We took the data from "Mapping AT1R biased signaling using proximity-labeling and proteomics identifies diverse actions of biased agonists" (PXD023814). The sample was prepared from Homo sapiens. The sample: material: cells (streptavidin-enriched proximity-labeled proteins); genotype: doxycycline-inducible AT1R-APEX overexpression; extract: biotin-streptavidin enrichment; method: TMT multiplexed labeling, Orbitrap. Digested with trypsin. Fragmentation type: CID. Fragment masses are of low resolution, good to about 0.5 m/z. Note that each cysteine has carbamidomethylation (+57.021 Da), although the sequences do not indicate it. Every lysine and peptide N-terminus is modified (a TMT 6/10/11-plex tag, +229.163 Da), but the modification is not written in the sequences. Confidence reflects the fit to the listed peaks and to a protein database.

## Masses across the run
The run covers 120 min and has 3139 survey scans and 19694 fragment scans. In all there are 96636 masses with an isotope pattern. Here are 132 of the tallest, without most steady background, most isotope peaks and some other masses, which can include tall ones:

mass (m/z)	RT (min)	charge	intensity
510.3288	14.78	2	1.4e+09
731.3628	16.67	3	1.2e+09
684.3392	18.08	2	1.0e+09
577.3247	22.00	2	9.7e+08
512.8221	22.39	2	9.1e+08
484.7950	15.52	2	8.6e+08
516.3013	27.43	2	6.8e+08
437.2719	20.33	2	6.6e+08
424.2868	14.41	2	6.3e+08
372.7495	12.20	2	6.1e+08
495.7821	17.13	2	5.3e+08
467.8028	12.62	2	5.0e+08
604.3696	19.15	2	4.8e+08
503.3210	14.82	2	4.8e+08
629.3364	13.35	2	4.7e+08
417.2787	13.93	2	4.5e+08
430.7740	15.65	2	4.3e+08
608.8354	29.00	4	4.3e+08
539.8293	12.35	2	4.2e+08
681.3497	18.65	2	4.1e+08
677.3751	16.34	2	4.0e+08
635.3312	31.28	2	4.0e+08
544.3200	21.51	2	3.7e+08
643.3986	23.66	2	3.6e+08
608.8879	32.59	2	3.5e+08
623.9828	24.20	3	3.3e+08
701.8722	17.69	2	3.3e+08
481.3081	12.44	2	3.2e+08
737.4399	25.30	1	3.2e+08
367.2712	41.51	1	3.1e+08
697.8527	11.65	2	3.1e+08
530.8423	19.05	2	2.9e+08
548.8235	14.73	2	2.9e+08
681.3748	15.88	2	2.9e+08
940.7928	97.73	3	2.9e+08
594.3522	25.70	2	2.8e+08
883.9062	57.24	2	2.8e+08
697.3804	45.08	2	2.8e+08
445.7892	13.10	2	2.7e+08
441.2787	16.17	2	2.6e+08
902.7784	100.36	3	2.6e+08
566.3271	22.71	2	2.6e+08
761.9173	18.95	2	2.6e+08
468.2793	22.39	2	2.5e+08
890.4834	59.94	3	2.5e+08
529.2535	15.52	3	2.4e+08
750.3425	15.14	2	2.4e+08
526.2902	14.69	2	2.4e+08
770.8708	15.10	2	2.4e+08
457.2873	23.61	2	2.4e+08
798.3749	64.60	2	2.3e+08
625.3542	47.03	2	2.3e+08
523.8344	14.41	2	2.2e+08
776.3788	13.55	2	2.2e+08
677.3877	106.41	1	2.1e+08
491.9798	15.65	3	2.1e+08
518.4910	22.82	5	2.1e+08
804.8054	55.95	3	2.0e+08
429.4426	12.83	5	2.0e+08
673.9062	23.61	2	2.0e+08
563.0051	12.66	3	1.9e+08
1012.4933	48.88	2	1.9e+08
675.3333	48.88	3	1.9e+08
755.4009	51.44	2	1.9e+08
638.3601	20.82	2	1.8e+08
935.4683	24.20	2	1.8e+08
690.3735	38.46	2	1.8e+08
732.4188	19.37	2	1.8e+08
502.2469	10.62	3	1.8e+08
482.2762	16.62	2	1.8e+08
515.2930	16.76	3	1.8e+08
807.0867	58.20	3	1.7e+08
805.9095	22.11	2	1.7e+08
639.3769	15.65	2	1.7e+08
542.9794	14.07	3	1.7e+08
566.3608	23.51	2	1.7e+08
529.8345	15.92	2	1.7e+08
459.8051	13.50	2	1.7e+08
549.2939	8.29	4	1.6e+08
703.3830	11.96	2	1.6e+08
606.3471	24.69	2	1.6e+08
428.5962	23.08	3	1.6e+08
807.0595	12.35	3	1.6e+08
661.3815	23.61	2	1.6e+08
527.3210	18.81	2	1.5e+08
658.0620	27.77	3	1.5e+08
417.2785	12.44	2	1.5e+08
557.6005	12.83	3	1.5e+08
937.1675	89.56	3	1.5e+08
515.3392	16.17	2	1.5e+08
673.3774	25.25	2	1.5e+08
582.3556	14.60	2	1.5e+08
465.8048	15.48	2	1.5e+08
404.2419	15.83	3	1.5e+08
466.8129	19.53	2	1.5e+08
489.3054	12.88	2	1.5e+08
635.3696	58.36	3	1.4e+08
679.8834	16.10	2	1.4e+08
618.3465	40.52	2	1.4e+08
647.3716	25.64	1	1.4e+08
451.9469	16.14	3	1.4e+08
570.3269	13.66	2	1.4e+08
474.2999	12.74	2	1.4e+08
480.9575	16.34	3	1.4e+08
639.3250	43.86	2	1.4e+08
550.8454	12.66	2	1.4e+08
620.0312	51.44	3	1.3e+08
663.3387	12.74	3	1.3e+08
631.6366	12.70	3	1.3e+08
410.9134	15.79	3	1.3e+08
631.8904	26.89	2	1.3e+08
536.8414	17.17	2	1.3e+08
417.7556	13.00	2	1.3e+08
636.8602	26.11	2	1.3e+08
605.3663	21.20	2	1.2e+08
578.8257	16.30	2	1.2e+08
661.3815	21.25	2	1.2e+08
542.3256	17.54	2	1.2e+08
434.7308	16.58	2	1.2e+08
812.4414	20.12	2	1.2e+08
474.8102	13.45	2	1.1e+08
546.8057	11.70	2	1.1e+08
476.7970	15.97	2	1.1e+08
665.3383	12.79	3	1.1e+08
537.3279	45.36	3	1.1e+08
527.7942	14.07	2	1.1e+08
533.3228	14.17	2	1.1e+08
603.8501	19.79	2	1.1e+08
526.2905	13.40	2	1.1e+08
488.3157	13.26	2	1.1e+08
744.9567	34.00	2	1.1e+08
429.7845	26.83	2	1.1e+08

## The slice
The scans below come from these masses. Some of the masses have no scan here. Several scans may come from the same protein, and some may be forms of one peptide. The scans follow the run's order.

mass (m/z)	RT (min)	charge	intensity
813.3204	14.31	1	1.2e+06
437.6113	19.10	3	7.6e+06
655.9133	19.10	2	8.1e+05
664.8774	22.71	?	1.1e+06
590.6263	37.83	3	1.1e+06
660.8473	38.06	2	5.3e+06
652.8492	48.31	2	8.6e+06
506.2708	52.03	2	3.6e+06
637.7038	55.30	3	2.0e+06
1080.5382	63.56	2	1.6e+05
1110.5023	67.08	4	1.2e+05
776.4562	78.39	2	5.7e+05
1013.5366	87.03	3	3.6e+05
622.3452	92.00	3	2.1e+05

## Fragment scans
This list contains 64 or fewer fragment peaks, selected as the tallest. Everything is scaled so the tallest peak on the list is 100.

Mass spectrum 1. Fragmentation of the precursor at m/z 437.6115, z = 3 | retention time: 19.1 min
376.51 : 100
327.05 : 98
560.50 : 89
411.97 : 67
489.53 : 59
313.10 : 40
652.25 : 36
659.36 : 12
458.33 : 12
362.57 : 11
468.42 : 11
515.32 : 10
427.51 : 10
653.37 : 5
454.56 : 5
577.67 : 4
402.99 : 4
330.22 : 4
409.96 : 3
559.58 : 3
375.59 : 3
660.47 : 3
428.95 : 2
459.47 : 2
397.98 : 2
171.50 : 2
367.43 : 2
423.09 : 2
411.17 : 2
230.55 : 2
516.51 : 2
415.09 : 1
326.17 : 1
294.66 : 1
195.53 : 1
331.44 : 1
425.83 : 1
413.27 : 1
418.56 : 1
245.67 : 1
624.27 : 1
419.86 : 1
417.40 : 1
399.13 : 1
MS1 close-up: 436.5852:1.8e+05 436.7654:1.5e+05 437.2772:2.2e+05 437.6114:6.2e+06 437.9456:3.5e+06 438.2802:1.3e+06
Peptide matches:
1. VEGHVAIK (confidence 99%)
Source protein: Multidrug resistance-associated protein 1 (ABCC1, P33527)
Peaks accounted for: {"327.05": "b4++", "330.22": "y4++", "376.51": "b5++ or y1", "402.99": "b6-H2O++", "411.97": "b6++", "427.51": "y6++", "458.33": "b2", "459.47": "b2 M+1", "468.42": "b7++", "489.53": "y2", "515.32": "b3", "516.51": "b3 M+1", "560.50": "y3", "652.25": "b4", "653.37": "b4 M+1", "659.36": "y4", "660.47": "y4 M+1"}

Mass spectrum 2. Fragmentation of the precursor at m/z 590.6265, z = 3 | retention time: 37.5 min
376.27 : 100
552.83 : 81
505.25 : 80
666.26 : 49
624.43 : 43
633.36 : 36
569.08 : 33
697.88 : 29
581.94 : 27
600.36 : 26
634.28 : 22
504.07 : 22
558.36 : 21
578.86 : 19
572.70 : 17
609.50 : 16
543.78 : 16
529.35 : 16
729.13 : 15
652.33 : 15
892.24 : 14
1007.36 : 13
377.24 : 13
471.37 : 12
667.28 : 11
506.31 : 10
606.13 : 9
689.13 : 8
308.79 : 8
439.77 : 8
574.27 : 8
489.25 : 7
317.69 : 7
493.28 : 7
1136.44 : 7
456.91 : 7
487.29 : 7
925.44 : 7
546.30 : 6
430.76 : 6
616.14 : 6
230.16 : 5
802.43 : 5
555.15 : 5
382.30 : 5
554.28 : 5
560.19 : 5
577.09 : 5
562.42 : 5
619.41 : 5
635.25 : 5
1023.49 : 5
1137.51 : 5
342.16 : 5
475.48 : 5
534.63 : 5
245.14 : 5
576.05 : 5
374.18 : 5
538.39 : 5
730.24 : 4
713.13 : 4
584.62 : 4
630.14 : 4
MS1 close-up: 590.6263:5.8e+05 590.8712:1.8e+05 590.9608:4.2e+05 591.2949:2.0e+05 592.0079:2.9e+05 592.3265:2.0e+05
Peptide matches:
1. NVDWDMM[Oxidation]EQK (confidence 55%)
2. NVDWDM[Oxidation]MEQK (confidence 35%)
Source protein: Protein kinase C iota type (PRKCI, P41743)
Fragments explained for the leading candidate: {"376.27": "y1", "377.24": "y1 M+1", "558.36": "b3", "569.08": "b7++", "633.36": "y3", "697.88": "b9++"}

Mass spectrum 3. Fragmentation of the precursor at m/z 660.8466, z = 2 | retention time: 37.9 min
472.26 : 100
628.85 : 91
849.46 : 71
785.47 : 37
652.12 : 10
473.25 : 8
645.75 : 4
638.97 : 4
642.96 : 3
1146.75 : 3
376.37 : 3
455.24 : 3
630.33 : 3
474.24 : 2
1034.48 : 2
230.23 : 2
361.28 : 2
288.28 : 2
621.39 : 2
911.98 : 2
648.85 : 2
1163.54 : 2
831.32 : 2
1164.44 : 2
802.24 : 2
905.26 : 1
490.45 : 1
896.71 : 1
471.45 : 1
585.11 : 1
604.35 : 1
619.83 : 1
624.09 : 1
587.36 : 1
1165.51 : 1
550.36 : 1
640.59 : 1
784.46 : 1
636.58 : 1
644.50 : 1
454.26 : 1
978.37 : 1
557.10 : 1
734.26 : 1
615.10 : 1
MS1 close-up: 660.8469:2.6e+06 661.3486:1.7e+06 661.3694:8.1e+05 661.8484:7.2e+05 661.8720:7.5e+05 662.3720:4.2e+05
Peptide matches:
1. MLM[Oxidation]LDPAER (confidence 80%)
2. M[Oxidation]LMLDPAER (confidence 20%)
Source protein: Peripheral plasma membrane protein CASK (CASK, O14936)
Fragments explained for the leading candidate: {"455.24": "y4-NH3", "472.26": "y4", "473.25": "y4 M+1", "652.12": "precursor-H2O++", "849.46": "b5", "1146.75": "b8"}

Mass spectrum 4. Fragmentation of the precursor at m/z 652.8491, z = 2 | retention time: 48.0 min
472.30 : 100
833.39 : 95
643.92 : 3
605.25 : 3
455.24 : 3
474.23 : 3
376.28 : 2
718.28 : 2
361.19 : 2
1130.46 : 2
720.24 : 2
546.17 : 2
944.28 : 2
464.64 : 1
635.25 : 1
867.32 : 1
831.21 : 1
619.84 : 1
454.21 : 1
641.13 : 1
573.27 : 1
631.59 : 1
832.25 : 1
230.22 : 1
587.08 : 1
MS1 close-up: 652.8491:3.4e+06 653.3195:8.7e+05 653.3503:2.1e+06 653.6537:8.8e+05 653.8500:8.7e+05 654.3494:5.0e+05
Peptide matches:
1. MLMLDPAER (confidence 99%)
Source protein: Peripheral plasma membrane protein CASK (CASK, O14936)
Peaks accounted for: {"361.19": "b1", "455.24": "y4-NH3", "472.30": "y4", "474.23": "b2", "605.25": "b3", "643.92": "precursor-H2O++", "718.28": "b4", "833.39": "b5", "1130.46": "b8"}

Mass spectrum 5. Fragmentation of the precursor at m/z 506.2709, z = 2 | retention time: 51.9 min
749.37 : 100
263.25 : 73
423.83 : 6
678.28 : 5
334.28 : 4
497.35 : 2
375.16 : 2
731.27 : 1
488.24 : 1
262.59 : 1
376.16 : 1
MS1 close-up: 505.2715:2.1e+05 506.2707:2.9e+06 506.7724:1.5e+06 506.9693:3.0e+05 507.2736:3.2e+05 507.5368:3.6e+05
Peptide matches:
1. TAEFAPF (confidence 75%)
Source protein: Peripheral plasma membrane protein CASK (CASK, O14936), if the peptide is right
Peaks accounted for: {"263.25": "y2", "334.28": "y3", "497.35": "precursor-H2O++", "678.28": "b4", "749.37": "b5"}

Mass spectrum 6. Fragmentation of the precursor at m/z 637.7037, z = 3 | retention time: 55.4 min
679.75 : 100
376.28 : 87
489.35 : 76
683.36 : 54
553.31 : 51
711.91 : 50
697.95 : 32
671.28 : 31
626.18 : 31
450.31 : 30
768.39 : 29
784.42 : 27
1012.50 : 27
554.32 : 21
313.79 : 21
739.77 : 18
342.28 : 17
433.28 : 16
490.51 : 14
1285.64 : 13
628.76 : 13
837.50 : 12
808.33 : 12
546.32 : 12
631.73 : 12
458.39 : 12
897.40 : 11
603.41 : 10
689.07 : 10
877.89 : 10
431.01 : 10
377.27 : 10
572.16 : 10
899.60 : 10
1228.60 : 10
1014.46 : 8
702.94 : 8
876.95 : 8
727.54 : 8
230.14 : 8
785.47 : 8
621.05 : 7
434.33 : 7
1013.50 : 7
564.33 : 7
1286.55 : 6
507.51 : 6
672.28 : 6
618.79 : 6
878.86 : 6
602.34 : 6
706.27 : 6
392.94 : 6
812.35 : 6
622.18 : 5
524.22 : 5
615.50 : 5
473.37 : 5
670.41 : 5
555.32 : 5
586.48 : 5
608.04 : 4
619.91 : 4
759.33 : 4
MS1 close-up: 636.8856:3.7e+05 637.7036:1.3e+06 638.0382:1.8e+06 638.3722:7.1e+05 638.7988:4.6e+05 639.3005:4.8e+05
Peptide matches:
1. LDNVLLDSEGHIK (confidence 99%)
Source protein: Protein kinase C iota type (PRKCI, P41743)
Peaks accounted for: {"313.79": "y3++", "342.28": "y4++", "376.28": "y1", "377.27": "y1 M+1", "450.31": "y6++", "489.35": "y2", "490.51": "y2 M+1", "564.33": "y8++", "572.16": "b3", "621.05": "y9++", "626.18": "y3", "631.73": "precursor-H2O+++", "670.41": "y10++", "671.28": "b4", "672.28": "b4 M+1", "683.36": "y4", "702.94": "b11-H2O++", "711.91": "b11++", "727.54": "y11++", "759.33": "b12-H2O++", "768.39": "b12++", "784.42": "b5", "785.47": "b5 M+1", "812.35": "y5", "897.40": "b6", "899.60": "y6", "1012.50": "b7", "1013.50": "b7 M+1", "1014.46": "y7", "1228.60": "b9", "1285.64": "b10", "1286.55": "b10 M+1"}

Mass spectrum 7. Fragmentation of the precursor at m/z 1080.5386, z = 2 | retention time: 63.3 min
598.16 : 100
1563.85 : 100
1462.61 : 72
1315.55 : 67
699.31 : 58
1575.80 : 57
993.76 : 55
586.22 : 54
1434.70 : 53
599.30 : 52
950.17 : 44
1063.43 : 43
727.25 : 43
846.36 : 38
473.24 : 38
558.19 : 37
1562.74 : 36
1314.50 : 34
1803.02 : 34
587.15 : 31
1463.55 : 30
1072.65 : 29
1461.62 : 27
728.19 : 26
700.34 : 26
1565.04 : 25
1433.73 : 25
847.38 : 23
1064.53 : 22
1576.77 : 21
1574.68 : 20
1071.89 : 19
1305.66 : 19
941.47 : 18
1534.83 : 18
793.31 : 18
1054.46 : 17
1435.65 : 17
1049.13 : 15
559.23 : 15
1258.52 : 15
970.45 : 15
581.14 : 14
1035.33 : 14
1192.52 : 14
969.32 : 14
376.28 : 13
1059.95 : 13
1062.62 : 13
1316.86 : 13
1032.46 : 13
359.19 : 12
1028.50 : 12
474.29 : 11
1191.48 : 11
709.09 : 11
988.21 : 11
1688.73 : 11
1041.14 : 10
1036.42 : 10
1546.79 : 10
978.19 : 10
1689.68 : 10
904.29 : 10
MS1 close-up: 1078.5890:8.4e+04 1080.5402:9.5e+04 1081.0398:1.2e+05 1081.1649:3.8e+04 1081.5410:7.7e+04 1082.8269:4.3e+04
Peptide matches:
1. ENILFGCQLEEPYYR (confidence 99%)
Source protein: Multidrug resistance-associated protein 1 (ABCC1, P33527)
Peaks accounted for: {"359.19": "b1", "473.24": "b2", "474.29": "b2 M+1", "558.19": "a3", "581.14": "y4-NH3", "586.22": "b3", "598.16": "y4", "599.30": "y4 M+1", "699.31": "b4", "700.34": "b4 M+1", "727.25": "y5", "728.19": "y5 M+1", "846.36": "b5", "847.38": "b5 M+1", "969.32": "y7", "1063.43": "b7", "1064.53": "b7 M+1", "1191.48": "b8", "1314.50": "y10", "1433.73": "b10", "1461.62": "y11", "1562.74": "b11", "1574.68": "y12"}

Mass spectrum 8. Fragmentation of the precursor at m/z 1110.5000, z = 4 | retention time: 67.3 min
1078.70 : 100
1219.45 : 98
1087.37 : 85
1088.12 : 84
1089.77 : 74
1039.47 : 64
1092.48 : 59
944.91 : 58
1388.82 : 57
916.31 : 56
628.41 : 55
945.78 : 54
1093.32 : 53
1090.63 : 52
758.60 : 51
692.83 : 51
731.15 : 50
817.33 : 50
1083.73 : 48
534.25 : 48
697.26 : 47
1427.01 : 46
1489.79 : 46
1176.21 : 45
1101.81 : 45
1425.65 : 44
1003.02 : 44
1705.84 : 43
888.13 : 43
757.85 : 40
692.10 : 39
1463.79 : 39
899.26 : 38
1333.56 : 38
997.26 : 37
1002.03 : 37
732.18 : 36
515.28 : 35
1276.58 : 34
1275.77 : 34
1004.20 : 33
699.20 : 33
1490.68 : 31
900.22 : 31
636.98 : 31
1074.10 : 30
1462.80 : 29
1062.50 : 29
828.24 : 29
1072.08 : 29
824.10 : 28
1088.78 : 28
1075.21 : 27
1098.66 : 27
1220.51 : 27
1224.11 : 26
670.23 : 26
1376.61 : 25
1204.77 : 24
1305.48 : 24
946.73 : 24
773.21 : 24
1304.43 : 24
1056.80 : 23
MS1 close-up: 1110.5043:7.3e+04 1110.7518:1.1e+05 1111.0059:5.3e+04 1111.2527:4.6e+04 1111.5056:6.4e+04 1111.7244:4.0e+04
Peptide matches:
1. NYYFVSHDQMMQDISN[Deamidated]NEYLEYGSHEDAMYGTK (confidence 30%)
2. NYYFVSHDQMMQDISNN[Deamidated]EYLEYGSHEDAMYGTK (confidence 30%)
3. NYYFVSHDQ[Deamidated]MMQDISNNEYLEYGSHEDAMYGTK (confidence 15%)
4. NYYFVSHDQMMQDISNNEYLEYGSHEDAMYGTK as its M+1 isotope (confidence 10%)
Source protein: Peripheral plasma membrane protein CASK (CASK, O14936)
Fragments explained for the leading candidate: {"534.25": "y3", "628.41": "b8++", "670.23": "b3", "697.26": "y4", "757.85": "b10++", "817.33": "b4", "828.24": "y5", "899.26": "y6", "916.31": "b5", "944.91": "b13++", "1062.50": "y25+++", "1176.21": "y18++", "1204.77": "b28+++", "1219.45": "y19++", "1224.11": "b18++", "1276.58": "y20++", "1305.48": "b19++", "1333.56": "y21++", "1427.01": "b21++", "1462.80": "y23++"}

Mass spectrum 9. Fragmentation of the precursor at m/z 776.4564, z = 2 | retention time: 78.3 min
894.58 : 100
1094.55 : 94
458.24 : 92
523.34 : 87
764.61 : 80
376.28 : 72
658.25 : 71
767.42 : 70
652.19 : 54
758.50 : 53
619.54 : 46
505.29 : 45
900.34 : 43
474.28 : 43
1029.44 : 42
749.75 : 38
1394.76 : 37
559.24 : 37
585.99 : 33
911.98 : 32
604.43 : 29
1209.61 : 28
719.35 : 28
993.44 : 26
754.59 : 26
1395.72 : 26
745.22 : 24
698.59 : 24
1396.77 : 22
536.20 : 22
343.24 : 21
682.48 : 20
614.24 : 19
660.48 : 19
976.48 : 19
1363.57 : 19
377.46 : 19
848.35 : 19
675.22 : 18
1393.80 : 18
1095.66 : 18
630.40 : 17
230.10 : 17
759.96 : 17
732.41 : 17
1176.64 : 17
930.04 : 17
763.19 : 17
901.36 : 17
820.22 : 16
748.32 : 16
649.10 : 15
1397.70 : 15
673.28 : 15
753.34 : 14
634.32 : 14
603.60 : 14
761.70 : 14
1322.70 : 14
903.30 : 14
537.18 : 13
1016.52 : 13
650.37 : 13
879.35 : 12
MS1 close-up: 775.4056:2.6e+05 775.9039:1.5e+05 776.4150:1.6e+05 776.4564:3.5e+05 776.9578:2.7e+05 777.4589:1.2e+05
Peptide matches:
1. LDTVLEEFK (confidence 99%)
Source protein: Metal transporter CNNM1 (CNNM1, Q9NRU3)
Peaks accounted for: {"343.24": "b1", "376.28": "y1", "377.46": "y1 M+1", "458.24": "b2", "505.29": "y2-H2O", "523.34": "y2", "559.24": "b3", "634.32": "y3-H2O", "652.19": "y3", "658.25": "b4", "753.34": "b5-H2O", "767.42": "precursor-H2O++", "894.58": "y5", "900.34": "b6", "901.36": "b6 M+1", "976.48": "y6-NH3", "993.44": "y6", "1029.44": "b7", "1094.55": "y7", "1095.66": "y7 M+1", "1176.64": "b8", "1209.61": "y8"}

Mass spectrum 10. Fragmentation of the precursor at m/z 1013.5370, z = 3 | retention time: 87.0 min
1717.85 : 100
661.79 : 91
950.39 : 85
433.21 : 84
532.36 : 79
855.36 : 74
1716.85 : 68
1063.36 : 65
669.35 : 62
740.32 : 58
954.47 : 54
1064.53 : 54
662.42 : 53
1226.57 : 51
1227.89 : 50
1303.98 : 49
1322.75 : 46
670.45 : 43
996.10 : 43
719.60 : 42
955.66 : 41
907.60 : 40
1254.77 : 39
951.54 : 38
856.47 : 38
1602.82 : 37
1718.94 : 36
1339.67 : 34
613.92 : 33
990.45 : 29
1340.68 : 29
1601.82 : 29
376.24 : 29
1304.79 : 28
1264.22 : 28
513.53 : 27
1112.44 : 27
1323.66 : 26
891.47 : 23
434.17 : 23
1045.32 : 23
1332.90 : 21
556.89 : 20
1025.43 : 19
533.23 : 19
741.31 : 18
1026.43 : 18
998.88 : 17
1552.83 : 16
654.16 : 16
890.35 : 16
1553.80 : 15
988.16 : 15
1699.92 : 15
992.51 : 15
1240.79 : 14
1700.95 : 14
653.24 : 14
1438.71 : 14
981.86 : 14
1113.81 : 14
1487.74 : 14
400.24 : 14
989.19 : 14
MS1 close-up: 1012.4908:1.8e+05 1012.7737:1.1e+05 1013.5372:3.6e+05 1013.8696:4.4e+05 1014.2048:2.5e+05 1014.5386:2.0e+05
Peptide matches:
1. AVYSNADIYLFDDPLSAVDAHVGK (confidence 99%)
Source protein: Multidrug resistance-associated protein 1 (ABCC1, P33527)
Peaks accounted for: {"376.24": "y1", "400.24": "b2", "433.21": "y2", "434.17": "y2 M+1", "513.53": "y8++", "532.36": "y3", "533.23": "y3 M+1", "556.89": "y9++", "661.79": "y11++", "669.35": "y4", "719.60": "y12++", "740.32": "y5", "741.31": "y5 M+1", "855.36": "y6", "856.47": "y6 M+1", "950.39": "b7", "951.54": "b7 M+1", "954.47": "y7", "955.66": "y7 M+1", "1025.43": "y8", "1045.32": "y17++", "1063.36": "b8", "1064.53": "b8 M+1", "1112.44": "y9", "1226.57": "b9", "1303.98": "b22++", "1322.75": "y11", "1323.66": "y11 M+1", "1339.67": "b10", "1340.68": "b10 M+1", "1552.83": "y13", "1553.80": "y13 M+1", "1601.82": "b12", "1699.92": "y14", "1700.95": "y14 M+1", "1716.85": "b13"}

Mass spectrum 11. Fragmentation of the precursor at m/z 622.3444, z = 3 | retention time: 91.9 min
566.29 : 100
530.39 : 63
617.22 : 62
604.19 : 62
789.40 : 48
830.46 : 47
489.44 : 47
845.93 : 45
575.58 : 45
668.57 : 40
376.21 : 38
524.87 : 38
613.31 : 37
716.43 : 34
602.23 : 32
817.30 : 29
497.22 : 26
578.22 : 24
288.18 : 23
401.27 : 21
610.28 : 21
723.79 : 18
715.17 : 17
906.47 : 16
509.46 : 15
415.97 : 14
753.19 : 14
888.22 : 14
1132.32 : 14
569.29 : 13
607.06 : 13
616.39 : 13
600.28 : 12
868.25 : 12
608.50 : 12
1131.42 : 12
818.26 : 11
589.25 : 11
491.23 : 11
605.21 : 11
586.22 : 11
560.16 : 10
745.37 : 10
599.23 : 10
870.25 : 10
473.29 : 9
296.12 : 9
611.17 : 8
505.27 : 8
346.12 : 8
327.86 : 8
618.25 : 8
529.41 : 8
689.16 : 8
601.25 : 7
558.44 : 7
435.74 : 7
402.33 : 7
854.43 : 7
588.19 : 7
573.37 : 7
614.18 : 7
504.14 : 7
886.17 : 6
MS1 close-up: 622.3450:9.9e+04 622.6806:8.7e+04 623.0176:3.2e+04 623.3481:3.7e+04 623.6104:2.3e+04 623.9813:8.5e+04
Peptide matches:
1. SDAVLDFATVSEILR (confidence 99%)
Source protein: Metal transporter CNNM1 (CNNM1, Q9NRU3)
Peaks accounted for: {"288.18": "y2", "401.27": "y3", "402.33": "y3 M+1", "435.74": "y8-H2O++", "489.44": "b7++", "524.87": "b8++", "530.39": "y4", "566.29": "b9-H2O++", "575.58": "b9++", "599.23": "y5-H2O", "600.28": "y5-NH3", "602.23": "b4", "617.22": "y5", "618.25": "y5 M+1", "668.57": "b11++", "716.43": "y6", "789.40": "b13++", "817.30": "y7", "818.26": "y7 M+1", "830.46": "b6", "845.93": "b14++"}

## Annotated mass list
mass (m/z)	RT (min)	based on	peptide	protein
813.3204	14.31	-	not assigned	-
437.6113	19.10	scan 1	VEGHVAIK	ABCC1
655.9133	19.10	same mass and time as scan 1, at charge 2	VEGHVAIK	ABCC1
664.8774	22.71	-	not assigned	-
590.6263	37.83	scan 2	NVDWDMM[Oxidation]EQK (site uncertain)	PRKCI
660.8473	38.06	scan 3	MLM[Oxidation]LDPAER (site uncertain)	CASK
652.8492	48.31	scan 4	MLMLDPAER	CASK
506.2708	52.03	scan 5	TAEFAPF (uncertain)	CASK, if the peptide is right
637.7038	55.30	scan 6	LDNVLLDSEGHIK	PRKCI
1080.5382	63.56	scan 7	ENILFGCQLEEPYYR	ABCC1
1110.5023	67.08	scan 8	NYYFVSHDQMMQDISN[Deamidated]NEYLEYGSHEDAMYGTK (modification uncertain)	CASK
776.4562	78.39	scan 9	LDTVLEEFK	CNNM1
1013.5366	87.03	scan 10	AVYSNADIYLFDDPLSAVDAHVGK	ABCC1
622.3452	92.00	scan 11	SDAVLDFATVSEILR	CNNM1

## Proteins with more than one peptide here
- Scans 1, 7 and 10: 3 peptides of Multidrug resistance-associated protein 1 (ABCC1, P33527). These scans cover residues 698-705, 724-738 and 781-804 of its 1531 residues.
- Scans 2 and 6: 2 peptides of Protein kinase C iota type (PRKCI, P41743). These scans cover residues 381-393 and 524-533 of its 596 residues.
- Scans 3, 4 and 8: 2 peptides of Peripheral plasma membrane protein CASK (CASK, O14936). These scans cover residues 256-264 and 787-819 of its 926 residues. Scan 5 may belong here too.
- Scans 9 and 11: 2 peptides of Metal transporter CNNM1 (CNNM1, Q9NRU3). These scans cover residues 444-458 and 515-523 of its 951 residues.